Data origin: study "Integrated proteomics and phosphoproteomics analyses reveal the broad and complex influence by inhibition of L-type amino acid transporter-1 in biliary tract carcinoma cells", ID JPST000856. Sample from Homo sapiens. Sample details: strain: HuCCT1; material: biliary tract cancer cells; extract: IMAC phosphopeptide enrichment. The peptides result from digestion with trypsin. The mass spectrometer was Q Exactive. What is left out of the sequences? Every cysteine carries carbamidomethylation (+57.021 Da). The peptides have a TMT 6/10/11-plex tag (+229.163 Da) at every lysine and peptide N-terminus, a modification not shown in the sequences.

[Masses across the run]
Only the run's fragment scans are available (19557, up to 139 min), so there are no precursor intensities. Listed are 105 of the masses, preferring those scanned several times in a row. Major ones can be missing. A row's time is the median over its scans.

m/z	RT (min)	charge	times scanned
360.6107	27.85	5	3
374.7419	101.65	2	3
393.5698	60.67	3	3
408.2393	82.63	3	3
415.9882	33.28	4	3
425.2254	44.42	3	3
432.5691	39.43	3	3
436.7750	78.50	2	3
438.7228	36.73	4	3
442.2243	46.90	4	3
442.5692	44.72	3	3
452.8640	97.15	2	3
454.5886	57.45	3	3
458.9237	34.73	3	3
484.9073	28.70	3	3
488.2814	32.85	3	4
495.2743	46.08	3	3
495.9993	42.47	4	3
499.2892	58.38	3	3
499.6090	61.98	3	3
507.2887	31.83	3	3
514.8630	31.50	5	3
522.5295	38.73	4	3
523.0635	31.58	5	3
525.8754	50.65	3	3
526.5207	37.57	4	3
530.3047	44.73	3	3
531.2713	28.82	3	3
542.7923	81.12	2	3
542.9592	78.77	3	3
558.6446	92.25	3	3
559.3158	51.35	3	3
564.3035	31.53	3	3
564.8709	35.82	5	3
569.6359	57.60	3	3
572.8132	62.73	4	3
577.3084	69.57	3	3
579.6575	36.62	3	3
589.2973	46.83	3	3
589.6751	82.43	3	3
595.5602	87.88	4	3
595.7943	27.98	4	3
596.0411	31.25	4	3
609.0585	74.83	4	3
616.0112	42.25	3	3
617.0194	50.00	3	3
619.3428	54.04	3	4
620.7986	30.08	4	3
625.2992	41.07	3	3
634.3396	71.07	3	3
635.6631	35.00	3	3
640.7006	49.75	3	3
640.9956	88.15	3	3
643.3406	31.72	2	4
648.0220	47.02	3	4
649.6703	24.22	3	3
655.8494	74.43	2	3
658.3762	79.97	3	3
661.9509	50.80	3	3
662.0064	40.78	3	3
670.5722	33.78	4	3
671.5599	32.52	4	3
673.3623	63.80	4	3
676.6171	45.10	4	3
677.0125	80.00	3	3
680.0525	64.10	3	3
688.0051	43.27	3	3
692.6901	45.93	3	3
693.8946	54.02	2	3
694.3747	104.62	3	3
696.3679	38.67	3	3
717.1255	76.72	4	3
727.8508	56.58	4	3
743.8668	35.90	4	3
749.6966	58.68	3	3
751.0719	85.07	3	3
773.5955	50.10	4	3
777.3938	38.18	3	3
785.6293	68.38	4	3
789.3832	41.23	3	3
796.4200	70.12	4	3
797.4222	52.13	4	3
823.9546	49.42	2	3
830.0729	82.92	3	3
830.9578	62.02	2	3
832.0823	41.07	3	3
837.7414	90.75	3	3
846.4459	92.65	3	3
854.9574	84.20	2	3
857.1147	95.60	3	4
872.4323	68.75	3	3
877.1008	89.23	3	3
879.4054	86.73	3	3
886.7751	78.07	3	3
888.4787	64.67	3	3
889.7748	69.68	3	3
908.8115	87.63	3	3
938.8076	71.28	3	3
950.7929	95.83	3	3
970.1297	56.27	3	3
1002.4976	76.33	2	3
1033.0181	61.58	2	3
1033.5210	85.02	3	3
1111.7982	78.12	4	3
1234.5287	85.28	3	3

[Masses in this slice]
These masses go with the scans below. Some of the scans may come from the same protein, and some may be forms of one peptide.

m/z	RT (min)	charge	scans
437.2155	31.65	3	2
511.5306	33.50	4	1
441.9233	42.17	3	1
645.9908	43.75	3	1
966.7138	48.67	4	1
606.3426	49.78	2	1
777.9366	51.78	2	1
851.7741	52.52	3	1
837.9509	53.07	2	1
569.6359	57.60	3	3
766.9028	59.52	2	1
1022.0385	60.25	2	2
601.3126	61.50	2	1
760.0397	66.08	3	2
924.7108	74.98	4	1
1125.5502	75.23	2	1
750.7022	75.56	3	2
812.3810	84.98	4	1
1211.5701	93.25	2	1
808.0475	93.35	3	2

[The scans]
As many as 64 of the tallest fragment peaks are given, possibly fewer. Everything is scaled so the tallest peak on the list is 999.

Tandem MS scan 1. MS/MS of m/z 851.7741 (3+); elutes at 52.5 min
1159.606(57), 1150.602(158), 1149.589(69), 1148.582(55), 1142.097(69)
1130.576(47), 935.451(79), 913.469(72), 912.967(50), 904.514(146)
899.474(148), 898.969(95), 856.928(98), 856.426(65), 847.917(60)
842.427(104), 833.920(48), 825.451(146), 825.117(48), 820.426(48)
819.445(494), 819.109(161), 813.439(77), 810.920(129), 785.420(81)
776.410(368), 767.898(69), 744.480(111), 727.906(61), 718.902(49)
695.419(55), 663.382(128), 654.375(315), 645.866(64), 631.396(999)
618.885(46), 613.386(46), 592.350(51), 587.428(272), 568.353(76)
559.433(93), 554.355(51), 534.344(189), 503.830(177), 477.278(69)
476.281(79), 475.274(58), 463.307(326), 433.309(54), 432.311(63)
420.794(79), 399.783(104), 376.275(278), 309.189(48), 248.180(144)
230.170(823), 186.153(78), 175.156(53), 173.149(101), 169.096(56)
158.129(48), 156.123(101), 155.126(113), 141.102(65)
Proposed sequence: KPRPS(ph)EGDEDCLPASK
ID confidence: 0.99
Protein: Ribonuclease P protein subunit p30 (RPP30, P78346)
Peaks accounted for: y4 631.396, cleaved tag 230.170, b10-H3PO4++ 776.410, y2 463.307, b8-H3PO4++ 654.375, y1 376.275, b1 587.428, y3 534.344, b5-H3PO4++ 503.830, prec-H3PO4+++ 819.109, y6 904.514, y5 744.480, b11-H3PO4++ isotope 856.928, a1 559.433, b3++ 420.794, b6-H3PO4++ 568.353, b12-H3PO4++ isotope 913.469, y8 isotope 1149.589, b11-H3PO4++ 856.426, PA-CO internal 141.102, PA internal 169.096, y8 1148.582, b12-H3PO4++ 912.967, b9-H3PO4++ 718.902, y8-H2O 1130.576, y4-H2O 613.386

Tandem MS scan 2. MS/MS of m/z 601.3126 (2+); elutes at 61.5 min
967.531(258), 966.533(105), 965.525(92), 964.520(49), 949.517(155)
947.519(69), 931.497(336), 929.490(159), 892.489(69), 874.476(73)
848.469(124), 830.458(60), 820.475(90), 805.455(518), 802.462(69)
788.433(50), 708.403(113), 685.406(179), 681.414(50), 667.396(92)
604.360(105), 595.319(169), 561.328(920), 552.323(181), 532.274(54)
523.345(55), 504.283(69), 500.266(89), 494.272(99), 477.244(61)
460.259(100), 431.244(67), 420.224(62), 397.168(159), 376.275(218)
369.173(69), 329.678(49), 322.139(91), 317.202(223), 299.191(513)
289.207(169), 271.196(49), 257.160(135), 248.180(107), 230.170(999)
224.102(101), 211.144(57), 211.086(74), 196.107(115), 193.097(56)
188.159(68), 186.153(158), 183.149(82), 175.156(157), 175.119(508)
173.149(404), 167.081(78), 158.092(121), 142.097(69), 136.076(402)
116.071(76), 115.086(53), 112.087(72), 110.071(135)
Proposed sequence: S(ph)PLTGYVR
ID confidence: 0.99
Protein: High mobility group protein 20A (HMG20A, Q9NP66)
Peaks accounted for: cleaved tag 230.170, y7 805.455, y1 175.119, immonium Y 136.076, prec-H3PO4++ 552.323, y5 595.319, b1 397.168, y2-NH3 257.160, y1-NH3 158.092, y6 708.403, y4 494.272, b5-H3PO4 667.396, TGY internal 322.139, immonium R-NH3 112.087, a1 369.173, y3-NH3 420.224, y4-NH3 477.244, b6-H3PO4 830.458, PLTGY internal 532.274, y7-NH3 788.433

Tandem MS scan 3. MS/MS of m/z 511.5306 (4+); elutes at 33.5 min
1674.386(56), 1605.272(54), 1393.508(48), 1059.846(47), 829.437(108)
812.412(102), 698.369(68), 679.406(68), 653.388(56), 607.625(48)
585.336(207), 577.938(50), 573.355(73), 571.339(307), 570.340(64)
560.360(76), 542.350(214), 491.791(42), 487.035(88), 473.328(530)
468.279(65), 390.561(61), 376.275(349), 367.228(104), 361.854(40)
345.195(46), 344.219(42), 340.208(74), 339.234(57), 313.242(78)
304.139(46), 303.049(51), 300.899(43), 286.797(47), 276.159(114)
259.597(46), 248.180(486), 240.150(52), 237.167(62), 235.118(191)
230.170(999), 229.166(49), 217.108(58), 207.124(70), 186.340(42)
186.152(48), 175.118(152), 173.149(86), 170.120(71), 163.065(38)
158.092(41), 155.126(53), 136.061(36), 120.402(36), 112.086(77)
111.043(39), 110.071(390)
Proposed sequence: HTTENKPHS(ph)PK
ID confidence: 0.99
Protein: Protein PMS2CL (PMS2CL, Q68D20) (or a close relative)
Peaks accounted for: cleaved tag 230.170, y2 473.328, immonium H 110.071, y1 376.275, y3-H3PO4 542.350, b6++ 585.336, b3-H2O++ 276.159, b1 367.228, b5 812.412, prec-H3PO4++++ 487.035, y4-H3PO4++ 340.208, y4-H3PO4 679.406, b4 698.369, b2 468.279, y2++ 237.167, b6+++ 390.561, a1 339.234

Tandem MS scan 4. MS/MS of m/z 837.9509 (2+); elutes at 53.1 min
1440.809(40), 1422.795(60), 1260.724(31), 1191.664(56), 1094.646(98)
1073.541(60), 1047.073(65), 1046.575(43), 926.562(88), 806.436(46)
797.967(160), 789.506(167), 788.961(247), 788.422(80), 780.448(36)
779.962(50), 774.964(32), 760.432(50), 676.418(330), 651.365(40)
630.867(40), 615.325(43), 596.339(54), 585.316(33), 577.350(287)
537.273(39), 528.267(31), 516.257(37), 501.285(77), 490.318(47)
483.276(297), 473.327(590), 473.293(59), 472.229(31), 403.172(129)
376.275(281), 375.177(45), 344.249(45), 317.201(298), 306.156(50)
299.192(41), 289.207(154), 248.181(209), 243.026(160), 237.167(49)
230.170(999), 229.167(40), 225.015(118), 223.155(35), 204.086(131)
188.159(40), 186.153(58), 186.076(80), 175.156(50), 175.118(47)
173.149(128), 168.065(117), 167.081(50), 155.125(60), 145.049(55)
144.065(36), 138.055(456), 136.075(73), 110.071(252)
Proposed sequence: SPS(ph)PAHIVSNK
ID confidence: 0.99
Protein: Transcription factor 7-like 2 (TCF7L2, Q9NQB0)
Peaks accounted for: cleaved tag 230.170, y4 676.418, b1 317.201, b3-H3PO4 483.276, y3 577.350, y1 376.275, immonium H 110.071, prec-H3PO4++ 788.961, y5 789.506, a1 289.207, y8 1094.646, y6 926.562, b6-H3PO4 788.422, y2-NH3 473.293, PAH internal 306.156, y2 490.318, b5-H3PO4 651.365, y10-H3PO4++ 630.867, y10-H3PO4 1260.724

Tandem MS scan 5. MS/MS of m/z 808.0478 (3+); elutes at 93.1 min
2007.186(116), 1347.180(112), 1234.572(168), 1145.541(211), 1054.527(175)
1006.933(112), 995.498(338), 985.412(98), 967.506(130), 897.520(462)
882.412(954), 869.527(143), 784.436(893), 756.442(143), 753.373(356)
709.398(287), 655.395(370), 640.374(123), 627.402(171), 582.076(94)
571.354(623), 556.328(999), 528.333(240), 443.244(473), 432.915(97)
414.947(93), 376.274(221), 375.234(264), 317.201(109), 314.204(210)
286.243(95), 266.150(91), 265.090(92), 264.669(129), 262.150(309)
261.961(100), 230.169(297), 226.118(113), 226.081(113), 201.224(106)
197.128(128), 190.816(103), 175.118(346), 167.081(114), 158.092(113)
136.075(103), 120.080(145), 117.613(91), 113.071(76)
Proposed sequence: SGS(ph)IVELIAGGGSSCS(ph)PVLSR
ID confidence: 0.95
Protein: Huntingtin (HTT, P42858)
Peaks accounted for: b4-H3PO4 556.328, b6 882.412, b6-H3PO4 784.436, y5 571.354, b3-H3PO4 443.244, b7-H3PO4 897.520, b5-H3PO4 655.395, b5 753.373, y1 175.118, b7 995.498, y2 262.150, cleaved tag 230.169, y3 375.234, y12-H3PO4 1145.541, a7 967.506, PV internal 197.128, y6-H3PO4 640.374, y1-NH3 158.092, b1 317.201, y8 985.412

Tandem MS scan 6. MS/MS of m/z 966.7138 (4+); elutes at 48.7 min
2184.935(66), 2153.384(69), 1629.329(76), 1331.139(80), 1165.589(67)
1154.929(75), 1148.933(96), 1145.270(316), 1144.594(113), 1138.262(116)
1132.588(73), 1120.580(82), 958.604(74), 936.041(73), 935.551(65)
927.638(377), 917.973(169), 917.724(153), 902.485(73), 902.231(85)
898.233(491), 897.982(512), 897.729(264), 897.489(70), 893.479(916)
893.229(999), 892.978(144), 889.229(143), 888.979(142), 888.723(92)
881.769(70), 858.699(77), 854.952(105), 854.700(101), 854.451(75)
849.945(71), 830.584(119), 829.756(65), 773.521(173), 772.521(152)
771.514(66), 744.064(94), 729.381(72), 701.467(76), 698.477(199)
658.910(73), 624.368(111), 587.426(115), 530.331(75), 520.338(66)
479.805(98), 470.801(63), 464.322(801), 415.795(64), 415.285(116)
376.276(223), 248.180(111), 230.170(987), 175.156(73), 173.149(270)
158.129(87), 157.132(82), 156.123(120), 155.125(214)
Proposed sequence: no peptide assigned

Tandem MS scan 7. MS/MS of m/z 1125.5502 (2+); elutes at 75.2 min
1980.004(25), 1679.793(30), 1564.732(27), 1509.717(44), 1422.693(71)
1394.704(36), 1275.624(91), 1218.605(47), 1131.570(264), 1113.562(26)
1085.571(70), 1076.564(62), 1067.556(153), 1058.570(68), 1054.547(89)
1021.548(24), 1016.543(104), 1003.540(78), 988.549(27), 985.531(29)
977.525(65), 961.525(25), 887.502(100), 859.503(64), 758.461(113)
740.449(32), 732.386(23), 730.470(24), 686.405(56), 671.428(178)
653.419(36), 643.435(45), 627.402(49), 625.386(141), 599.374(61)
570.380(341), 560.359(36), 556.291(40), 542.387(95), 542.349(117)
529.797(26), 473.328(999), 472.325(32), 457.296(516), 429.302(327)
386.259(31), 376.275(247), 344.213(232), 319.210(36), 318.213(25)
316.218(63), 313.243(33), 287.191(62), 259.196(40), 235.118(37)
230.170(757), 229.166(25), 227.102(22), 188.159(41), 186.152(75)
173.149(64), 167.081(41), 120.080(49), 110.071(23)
Proposed sequence: GGLLTSEEDSGFSTS(ph)PK
ID confidence: 0.50
Also possible: GGLLTSEEDSGFST(ph)SPK (0.40); GGLLTSEEDSGFS(ph)TSPK (0.10)
Localization is not certain.
Protein: Zinc finger protein 148 (ZNF148, Q9UQR1)
Peaks accounted for (first sequence): y2 473.328, cleaved tag 230.170, b3 457.296, b4 570.380, a3 429.302, b9 1131.570, y1 376.275, b2 344.213, b5 671.428, y3-H3PO4 542.349, b6 758.461, b8 1016.543, b7 887.502, a4 542.387, b11 1275.624, b12 1422.693, a7 859.503, a2 316.218, prec-H3PO4++ 1076.564, b1 287.191, immonium F 120.080, b10 1218.605, a5 643.435, b13 1509.717, a1 259.196, b5-H2O 653.419, a12 1394.704, b6-H2O 740.449, b15-H3PO4 1679.793, a8 988.549, b9-H2O 1113.562, y8-H3PO4 1021.548

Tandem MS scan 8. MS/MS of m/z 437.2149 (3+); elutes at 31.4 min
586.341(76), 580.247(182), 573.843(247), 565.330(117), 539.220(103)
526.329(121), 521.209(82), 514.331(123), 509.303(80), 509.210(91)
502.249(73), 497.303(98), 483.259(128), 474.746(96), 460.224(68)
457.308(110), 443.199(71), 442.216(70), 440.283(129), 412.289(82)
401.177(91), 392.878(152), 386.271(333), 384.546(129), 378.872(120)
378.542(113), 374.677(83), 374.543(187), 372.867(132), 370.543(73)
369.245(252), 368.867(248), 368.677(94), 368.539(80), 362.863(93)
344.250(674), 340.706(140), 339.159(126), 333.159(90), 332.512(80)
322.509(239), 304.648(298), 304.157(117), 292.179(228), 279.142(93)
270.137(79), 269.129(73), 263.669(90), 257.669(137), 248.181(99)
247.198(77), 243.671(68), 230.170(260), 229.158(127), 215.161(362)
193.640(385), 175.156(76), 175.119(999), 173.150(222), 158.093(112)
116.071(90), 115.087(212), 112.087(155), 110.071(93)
Proposed sequence: no reliable match

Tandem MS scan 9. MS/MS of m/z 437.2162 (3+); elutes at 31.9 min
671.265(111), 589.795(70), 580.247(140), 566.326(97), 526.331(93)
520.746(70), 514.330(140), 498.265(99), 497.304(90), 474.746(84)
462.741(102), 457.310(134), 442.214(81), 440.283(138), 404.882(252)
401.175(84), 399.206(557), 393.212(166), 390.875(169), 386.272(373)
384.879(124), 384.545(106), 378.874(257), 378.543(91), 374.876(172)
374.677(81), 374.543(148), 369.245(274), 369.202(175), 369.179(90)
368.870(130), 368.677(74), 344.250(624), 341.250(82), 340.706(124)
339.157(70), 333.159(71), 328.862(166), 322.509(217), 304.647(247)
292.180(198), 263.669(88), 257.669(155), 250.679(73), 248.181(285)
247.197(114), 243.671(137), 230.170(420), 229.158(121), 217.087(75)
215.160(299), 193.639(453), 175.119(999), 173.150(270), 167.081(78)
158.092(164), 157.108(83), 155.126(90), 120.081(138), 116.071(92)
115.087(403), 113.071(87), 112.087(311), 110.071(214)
Proposed sequence: no confident match

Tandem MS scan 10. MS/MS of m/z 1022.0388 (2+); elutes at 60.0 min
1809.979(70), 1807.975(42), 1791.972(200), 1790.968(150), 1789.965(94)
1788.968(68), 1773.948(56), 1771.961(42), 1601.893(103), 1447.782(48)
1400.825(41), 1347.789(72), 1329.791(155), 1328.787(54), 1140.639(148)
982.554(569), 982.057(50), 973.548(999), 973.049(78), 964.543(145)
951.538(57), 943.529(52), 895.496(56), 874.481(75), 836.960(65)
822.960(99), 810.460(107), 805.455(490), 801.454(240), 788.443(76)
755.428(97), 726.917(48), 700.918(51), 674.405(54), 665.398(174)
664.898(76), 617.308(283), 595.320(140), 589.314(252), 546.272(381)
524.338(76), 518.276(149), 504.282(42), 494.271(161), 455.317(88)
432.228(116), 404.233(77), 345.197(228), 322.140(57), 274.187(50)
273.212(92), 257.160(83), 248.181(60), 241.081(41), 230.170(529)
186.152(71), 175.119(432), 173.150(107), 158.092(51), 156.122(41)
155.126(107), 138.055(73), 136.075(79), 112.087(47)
Against scan 2, this peptide measures about 841.45 Da heavier. Shared peaks include scan 2's y1, y4, y5 and y7.
Proposed sequence: DSNAPKS(ph)PLTGYVR
ID confidence: 0.99
Protein: High mobility group protein 20A (HMG20A, Q9NP66)
Peaks accounted for: cleaved tag 230.170, y7 805.455, y1 175.119, b3 546.272, b4 617.308, a4 589.314, b1 345.197, y4 494.271, a3 518.276, b7-H3PO4 1140.639, y5 595.320, b2 432.228, y2-NH3 257.160, immonium Y 136.075, prec-H3PO4++ 973.049, a2 404.233, y10-H3PO4++ 664.898, y8-H3PO4 874.481, TGY internal 322.140, y10-H3PO4 1328.787, y1-NH3 158.092, y2 274.187, immonium R-NH3 112.087

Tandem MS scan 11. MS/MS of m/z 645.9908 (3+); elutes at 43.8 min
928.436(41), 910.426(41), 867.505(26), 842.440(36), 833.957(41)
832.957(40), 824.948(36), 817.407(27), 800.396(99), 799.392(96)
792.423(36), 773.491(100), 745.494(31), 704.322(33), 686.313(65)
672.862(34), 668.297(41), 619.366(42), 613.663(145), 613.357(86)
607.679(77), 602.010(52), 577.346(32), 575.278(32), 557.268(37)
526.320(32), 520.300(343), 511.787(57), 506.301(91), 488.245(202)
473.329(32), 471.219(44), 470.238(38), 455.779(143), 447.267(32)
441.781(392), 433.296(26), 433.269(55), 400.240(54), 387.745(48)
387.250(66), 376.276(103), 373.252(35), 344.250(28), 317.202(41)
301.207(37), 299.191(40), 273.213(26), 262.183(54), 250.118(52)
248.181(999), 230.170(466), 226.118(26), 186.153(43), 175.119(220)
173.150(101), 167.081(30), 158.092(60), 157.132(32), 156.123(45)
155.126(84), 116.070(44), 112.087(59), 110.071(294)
Proposed sequence: unknown

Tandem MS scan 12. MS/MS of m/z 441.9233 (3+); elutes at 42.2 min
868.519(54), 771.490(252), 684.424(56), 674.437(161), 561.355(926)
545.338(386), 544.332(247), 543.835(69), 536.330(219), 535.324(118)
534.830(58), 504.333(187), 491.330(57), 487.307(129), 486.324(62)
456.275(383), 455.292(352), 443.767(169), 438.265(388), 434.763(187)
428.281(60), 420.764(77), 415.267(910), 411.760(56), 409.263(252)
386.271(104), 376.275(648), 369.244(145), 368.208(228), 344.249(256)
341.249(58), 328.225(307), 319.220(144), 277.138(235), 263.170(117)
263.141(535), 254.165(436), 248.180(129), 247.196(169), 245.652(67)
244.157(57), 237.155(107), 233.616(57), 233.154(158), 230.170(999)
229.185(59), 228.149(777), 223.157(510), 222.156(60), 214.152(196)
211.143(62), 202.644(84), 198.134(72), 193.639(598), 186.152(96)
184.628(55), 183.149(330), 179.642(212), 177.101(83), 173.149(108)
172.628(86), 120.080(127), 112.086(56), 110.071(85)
Proposed sequence: RS(ph)PLGQK
ID confidence: 0.99
Protein: Protein PMS2CL (PMS2CL, Q68D20) (or a close relative)
Peaks accounted for: cleaved tag 230.170, y3 561.355, b2-H3PO4++ 228.149, y1 376.275, b1++ 193.639, b2-H3PO4 455.292, y5 771.490, prec-H3PO4+++ 409.263, y3-NH3 544.332, b2++ 277.138, y2 504.333, y4 674.437, y2-NH3 487.307, b1 386.271, y6-H3PO4++ 420.764, y2-H2O 486.324, y2-NH3++ 244.157, immonium R-NH3 112.086

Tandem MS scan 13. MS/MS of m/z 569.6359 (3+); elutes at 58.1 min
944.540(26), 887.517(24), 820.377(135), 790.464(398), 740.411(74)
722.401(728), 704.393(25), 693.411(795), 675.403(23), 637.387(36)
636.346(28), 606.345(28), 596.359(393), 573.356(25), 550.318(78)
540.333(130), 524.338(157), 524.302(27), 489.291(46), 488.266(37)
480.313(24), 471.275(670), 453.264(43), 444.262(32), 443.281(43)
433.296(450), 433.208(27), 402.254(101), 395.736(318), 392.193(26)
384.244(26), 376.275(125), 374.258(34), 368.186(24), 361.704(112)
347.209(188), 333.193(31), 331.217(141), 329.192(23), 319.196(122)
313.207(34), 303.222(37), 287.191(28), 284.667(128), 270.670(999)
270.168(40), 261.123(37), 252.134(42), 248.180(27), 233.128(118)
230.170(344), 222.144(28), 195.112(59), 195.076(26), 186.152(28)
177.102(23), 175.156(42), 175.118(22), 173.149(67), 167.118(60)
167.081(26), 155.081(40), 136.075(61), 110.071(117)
Proposed sequence: TAS(ph)PPGPPPYGK
ID confidence: 0.99
Protein: Atrophin-1 (ATN1, P54259)
Peaks accounted for: y4 693.411, b6-H3PO4 722.401, b3-H3PO4 471.275, y2 433.296, y5 790.464, y3 596.359, cleaved tag 230.170, y5++ 395.736, y4++ 347.209, b1 331.217, b6 820.377, y1 376.275, PY-CO internal 233.128, b2 402.254, immonium Y 136.075, PP-CO internal 167.118, PP internal 195.112, PPG internal 252.134, PG internal 155.081, a1 303.222, PY internal 261.123, a2 374.258, y6++ 444.262, y7 944.540, b2-H2O 384.244, y6 887.517, y4-H2O 675.403

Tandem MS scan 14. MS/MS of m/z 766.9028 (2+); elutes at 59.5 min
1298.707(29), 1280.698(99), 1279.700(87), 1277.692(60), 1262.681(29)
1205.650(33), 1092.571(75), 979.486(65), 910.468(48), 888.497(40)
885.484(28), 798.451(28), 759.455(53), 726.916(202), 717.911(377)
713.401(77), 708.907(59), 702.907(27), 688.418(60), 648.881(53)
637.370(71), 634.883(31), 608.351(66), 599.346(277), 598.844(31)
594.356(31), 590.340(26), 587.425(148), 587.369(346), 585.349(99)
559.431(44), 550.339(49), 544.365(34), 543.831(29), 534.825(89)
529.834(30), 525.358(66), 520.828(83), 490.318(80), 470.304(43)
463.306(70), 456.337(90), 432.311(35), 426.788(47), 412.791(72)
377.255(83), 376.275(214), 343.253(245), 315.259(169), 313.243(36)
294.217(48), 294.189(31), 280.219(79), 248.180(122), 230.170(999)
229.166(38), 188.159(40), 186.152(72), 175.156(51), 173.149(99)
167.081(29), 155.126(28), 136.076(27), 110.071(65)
Proposed sequence: LLS(ph)GSESSSK
ID confidence: 0.98
Protein: Protein FAM133B (FAM133B, Q5BKY9)
Peaks accounted for: cleaved tag 230.170, prec-H3PO4++ 717.911, b1 343.253, y1 376.275, a1 315.259, b2 456.337, y9-H3PO4 1092.571, y4 637.370, y2 463.306, b3-H3PO4 525.358, y8-H3PO4 979.486, y3 550.339, y7 910.468, b6-H3PO4 798.451, b7-H3PO4 885.484

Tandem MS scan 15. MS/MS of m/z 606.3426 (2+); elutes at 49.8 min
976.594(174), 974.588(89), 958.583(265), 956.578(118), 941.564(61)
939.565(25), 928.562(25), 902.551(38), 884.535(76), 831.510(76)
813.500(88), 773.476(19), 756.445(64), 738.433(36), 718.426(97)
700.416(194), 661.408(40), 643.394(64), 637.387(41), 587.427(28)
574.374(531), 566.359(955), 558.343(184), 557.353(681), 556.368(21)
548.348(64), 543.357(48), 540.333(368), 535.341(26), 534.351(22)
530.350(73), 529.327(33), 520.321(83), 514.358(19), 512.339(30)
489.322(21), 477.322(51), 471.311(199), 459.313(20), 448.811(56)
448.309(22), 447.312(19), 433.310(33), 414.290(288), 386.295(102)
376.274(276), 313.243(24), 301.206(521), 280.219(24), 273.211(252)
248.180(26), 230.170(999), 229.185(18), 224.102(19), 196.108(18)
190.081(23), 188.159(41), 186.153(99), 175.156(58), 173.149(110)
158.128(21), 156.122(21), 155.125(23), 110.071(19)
Proposed sequence: ALGS(ph)PTK
ID confidence: 0.99
Protein: N-acetylneuraminate-9-phosphate synthase (NANS, Q9NR45)
Peaks accounted for: cleaved tag 230.170, prec-H3PO4++ 557.353, y3 574.374, b1 301.206, b4-H3PO4 540.333, b2 414.290, y1 376.274, a1 273.211, b3 471.311, y5-H3PO4 700.416, a2 386.295, y6-H3PO4 813.500, y4-H3PO4 643.394, y2 477.322, b5-H3PO4 637.387, b6-H3PO4 738.433, y3-H2O 556.368, y2-H2O 459.313

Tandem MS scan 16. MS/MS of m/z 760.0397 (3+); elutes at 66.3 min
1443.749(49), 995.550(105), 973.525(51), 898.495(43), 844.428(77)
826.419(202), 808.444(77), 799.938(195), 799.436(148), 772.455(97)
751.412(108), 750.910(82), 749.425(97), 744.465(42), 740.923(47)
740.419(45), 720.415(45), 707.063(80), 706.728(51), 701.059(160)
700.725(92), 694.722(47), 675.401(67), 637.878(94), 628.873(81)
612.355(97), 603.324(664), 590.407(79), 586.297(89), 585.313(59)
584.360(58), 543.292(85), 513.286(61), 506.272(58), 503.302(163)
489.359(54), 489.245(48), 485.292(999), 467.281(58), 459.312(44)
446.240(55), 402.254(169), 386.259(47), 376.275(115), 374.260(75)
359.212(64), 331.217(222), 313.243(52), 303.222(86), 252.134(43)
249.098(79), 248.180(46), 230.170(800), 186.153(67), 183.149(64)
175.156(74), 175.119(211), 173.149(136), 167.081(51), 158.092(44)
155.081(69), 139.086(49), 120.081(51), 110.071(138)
Proposed sequence: TAT(ph)PPGYKPGS(ph)PPSFR
ID confidence: 0.95
Protein: Atrophin-1 (ATN1, P54259)
Peaks accounted for: b3-H3PO4 485.292, cleaved tag 230.170, y5 603.324, b1 331.217, y1 175.119, y8-H3PO4 826.419, y13-H3PO4++ isotope 799.938, b2 402.254, y13-H3PO4++ 799.436, y12-H3PO4++ isotope 751.412, PPGYK internal 772.455, y5-NH3 586.297, a1 303.222, y12-H3PO4++ 750.910, b8-H3PO4++ 628.873, a2 374.260, PG internal 155.081, PGYK internal 675.401, y5-H2O 585.313, y4 506.272, immonium F 120.081, y4-NH3 489.245, y1-NH3 158.092, PPG internal 252.134

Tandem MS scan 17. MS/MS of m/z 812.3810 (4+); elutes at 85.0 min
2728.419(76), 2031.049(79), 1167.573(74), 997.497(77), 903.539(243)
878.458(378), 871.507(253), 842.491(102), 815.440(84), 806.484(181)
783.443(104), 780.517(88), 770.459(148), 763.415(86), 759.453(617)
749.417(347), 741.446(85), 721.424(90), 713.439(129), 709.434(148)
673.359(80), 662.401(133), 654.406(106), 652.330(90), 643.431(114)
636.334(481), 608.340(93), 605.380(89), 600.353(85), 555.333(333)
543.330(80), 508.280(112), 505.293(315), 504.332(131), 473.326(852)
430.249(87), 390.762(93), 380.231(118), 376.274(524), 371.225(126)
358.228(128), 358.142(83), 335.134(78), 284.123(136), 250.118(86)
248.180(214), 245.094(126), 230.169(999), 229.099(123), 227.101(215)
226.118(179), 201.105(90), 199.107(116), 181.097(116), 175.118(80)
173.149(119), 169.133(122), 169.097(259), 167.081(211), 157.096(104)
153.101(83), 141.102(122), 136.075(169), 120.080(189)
Proposed sequence: GAFMLEPEGM(ox)S(ph)PMEPAGVSPM(ox)PGTQK
ID confidence: 0.35
Also possible: GAFMLEPEGMS(ph)PM(ox)EPAGVSPM(ox)PGTQK (0.25); GAFMLEPEGM(ox)S(ph)PM(ox)EPAGVSPMPGTQK (0.20); GAFMLEPEGM(ox)SPM(ox)EPAGVS(ph)PMPGTQK (0.15)
Localization is not certain.
Protein: Condensin-2 complex subunit H2 (NCAPH2, Q6IBW4)
Peaks accounted for (first sequence): cleaved tag 230.169, y5 759.453, y1 376.274, b4 636.334, b6 878.458, b5 749.417, b3 505.293, immonium F 120.080, PAG internal 226.118, PEG internal 284.123, y4 662.401, y2 504.332, b2 358.228, y5-H2O++ 371.225, y5++ 380.231, y6-CH4SO 842.491, a4 608.340, a5 721.424, y3 605.380, y5-H2O 741.446, PME internal 358.142

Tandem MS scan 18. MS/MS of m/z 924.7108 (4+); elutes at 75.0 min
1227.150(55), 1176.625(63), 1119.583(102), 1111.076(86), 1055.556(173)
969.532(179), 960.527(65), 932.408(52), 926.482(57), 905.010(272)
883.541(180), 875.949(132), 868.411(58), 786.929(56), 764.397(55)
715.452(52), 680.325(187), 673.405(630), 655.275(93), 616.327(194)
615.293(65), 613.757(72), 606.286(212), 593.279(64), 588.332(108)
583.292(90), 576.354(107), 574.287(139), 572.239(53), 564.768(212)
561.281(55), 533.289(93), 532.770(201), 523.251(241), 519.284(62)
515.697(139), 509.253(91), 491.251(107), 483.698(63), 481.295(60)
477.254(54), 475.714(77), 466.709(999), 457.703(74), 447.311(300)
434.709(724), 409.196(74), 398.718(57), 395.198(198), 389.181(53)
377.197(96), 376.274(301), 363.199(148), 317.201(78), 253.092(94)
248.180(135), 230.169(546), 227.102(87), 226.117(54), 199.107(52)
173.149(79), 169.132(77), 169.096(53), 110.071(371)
Proposed sequence: SFS(ph)M(ox)HDLTTIQGDEPVGQRPYQPLPEAK
ID confidence: 0.90
Also possible: S(ph)FSM(ox)HDLTTIQGDEPVGQRPYQPLPEAK (0.05)
Localization is not certain.
Protein: Receptor expression-enhancing protein 3 (REEP3, Q6NUK4)
Peaks accounted for (first sequence): b6-H3PO4++ 466.709, y4 673.405, cleaved tag 230.169, immonium H 110.071, y1 376.274, y2 447.311, y14++ 905.010, b7-H3PO4++ 523.251, b4-H3PO4 680.325, y6 883.541, y15++ 969.532, y17++ 1055.556, b6++ 515.697, y3 576.354, y18++ 1119.583, HD internal 253.092, b3-H3PO4 533.289, EP internal 227.102, y18-NH3++ 1111.076, b1 317.201, b5-H3PO4++ 409.196, b8-H2O++ 613.757, y15-H2O++ 960.527, QP internal 226.117, PYQ internal 389.181, b7++ 572.239, b6-H3PO4 932.408, EP-CO internal 199.107

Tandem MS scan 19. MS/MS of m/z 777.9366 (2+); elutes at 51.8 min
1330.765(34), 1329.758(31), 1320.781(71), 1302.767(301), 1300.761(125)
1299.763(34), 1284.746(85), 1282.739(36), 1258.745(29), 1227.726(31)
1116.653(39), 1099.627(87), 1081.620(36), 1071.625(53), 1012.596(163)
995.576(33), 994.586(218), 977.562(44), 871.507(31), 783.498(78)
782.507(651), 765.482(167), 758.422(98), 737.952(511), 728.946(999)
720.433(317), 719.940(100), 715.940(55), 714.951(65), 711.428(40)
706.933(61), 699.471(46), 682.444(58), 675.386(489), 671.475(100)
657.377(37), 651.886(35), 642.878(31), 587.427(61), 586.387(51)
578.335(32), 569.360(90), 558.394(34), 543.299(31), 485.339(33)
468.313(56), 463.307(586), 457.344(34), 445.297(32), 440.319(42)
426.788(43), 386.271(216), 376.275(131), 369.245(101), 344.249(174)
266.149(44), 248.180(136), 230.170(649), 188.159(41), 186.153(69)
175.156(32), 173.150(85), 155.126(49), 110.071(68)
Proposed sequence: RVTLT(ph)PDSK
ID confidence: 0.99
Protein: Fanconi anemia group B protein (FANCB, Q8NB91)
Peaks accounted for: prec-H3PO4++ 728.946, b5-H3PO4 782.507, cleaved tag 230.170, y2 463.307, y4 675.386, b7-H3PO4 994.586, b1 386.271, y1 376.275, a4 671.475, y5-H3PO4 758.422, b3-NH3 569.360, b4-NH3 682.444, b2-NH3 468.313, y8-H3PO4 1071.625, b3 586.387, b4 699.471, y4-H2O 657.377, b8-H3PO4 1081.620, a2 457.344, a3 558.394, b2 485.339, y2-H2O 445.297, y3 578.335, y6-H3PO4 871.507

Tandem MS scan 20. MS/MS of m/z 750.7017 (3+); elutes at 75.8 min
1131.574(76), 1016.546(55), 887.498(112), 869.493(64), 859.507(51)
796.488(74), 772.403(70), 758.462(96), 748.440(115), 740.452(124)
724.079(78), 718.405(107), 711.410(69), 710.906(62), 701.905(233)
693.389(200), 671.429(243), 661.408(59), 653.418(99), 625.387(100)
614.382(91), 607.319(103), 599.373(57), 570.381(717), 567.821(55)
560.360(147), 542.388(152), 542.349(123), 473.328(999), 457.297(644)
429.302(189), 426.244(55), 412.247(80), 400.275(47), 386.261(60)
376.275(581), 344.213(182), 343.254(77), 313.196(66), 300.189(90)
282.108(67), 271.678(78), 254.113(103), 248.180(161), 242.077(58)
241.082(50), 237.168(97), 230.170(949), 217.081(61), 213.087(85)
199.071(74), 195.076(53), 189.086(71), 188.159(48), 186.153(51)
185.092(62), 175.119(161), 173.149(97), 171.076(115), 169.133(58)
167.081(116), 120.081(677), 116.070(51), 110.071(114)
Proposed sequence: GGLLTSEEDS(ph)GFSTSPK
ID confidence: 0.90
Also possible: GGLLTSEEDSGFS(ph)TSPK (0.05)
Localization is not certain.
Protein: Zinc finger protein 148 (ZNF148, Q9UQR1)
Peaks accounted for (first sequence): y2 473.328, cleaved tag 230.170, b4 570.381, immonium F 120.081, b3 457.297, y1 376.275, b5 671.429, a3 429.302, b2 344.213, a4 542.388, y3 560.360, b6-H2O 740.452, y3-H2O 542.349, SP-H2O internal 167.081, y5 748.440, TS-H2O internal 171.076, b7 887.498, b5-H2O 653.418, y2++ 237.168, b6 758.462, y3-H2O++ 271.678, b9 1131.574, SE-H2O internal 199.071, TS internal 189.086, b7-H2O 869.493, SP internal 185.092, SE internal 217.081, y4 661.408, b8 1016.546, a7 859.507

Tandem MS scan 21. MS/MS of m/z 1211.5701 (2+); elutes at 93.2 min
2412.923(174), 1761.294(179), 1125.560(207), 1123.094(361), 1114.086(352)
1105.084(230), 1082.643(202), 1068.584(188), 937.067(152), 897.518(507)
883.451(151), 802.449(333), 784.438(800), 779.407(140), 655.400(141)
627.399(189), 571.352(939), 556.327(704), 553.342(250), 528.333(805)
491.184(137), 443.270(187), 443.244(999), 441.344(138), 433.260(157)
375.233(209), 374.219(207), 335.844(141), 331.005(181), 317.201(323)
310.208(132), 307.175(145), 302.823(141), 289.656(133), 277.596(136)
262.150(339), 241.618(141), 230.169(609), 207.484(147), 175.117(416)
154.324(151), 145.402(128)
The same neutral mass as scan 5, at another charge and at about the same time. Recurring here: scan 5's b1, y1, y2, y3 and y5.
Proposed sequence: SGS(ph)IVELIAGGGSSCS(ph)PVLSR
ID confidence: 0.80
Also possible: SGS(ph)IVELIAGGGSS(ph)CSPVLSR (0.10); SGS(ph)IVELIAGGGS(ph)SCSPVLSR (0.10)
Localization is not certain.
Protein: Huntingtin (HTT, P42858)
Peaks accounted for (first sequence): b3-H3PO4 443.244, y5 571.352, b6-H3PO4 784.438, b4-H3PO4 556.327, cleaved tag 230.169, b7-H3PO4 897.518, y1 175.117, y2 262.150, b1 317.201, y5-H2O 553.342, y3 375.233, b2 374.219, b5-H3PO4 655.400, PVL internal 310.208

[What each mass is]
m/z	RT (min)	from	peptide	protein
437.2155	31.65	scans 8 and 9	unknown	-
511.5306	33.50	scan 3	HTTENKPHS(ph)PK	PMS2CL (or a close relative)
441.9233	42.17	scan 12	RS(ph)PLGQK	PMS2CL (or a close relative)
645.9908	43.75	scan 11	unknown	-
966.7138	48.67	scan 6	unknown	-
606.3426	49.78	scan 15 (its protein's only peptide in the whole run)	ALGS(ph)PTK	NANS (rests on one peptide)
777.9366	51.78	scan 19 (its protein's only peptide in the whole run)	RVTLT(ph)PDSK	FANCB (rests on one peptide)
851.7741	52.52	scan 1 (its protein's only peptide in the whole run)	KPRPS(ph)EGDEDCLPASK	RPP30 (rests on one peptide)
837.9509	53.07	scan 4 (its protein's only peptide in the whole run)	SPS(ph)PAHIVSNK	TCF7L2 (rests on one peptide)
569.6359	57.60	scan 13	TAS(ph)PPGPPPYGK	ATN1
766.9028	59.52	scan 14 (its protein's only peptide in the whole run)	LLS(ph)GSESSSK	FAM133B (rests on one peptide)
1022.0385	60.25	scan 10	DSNAPKS(ph)PLTGYVR	HMG20A
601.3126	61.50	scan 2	S(ph)PLTGYVR	HMG20A
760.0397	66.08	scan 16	TAT(ph)PPGYKPGS(ph)PPSFR	ATN1
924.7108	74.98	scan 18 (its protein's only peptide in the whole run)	SFS(ph)M(ox)HDLTTIQGDEPVGQRPYQPLPEAK (site uncertain)	REEP3 (rests on one peptide)
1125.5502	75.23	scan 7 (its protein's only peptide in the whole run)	GGLLTSEEDSGFSTS(ph)PK (site uncertain)	ZNF148 (rests on one peptide)
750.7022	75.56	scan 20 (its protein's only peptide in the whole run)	GGLLTSEEDS(ph)GFSTSPK (site uncertain)	ZNF148 (rests on one peptide)
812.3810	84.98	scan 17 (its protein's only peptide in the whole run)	GAFMLEPEGM(ox)S(ph)PMEPAGVSPM(ox)PGTQK (site uncertain)	NCAPH2 (rests on one peptide)
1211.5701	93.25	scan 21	SGS(ph)IVELIAGGGSSCS(ph)PVLSR (site uncertain)	HTT
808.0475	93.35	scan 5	SGS(ph)IVELIAGGGSSCS(ph)PVLSR	HTT

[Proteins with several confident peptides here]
- Scans 2 and 10: 2 peptides of High mobility group protein 20A (HMG20A, Q9NP66). These scans cover residues 99-112 of its 347 residues.
- Scans 3 and 12: 2 peptides of Protein PMS2CL (PMS2CL, Q68D20). These scans cover residues 42-52 and 58-64 of its 193 residues. Each could also come from a close relative.
- Scans 13 and 16: 2 peptides of Atrophin-1 (ATN1, P54259). These scans cover residues 630-641 and 651-666 of its 1190 residues.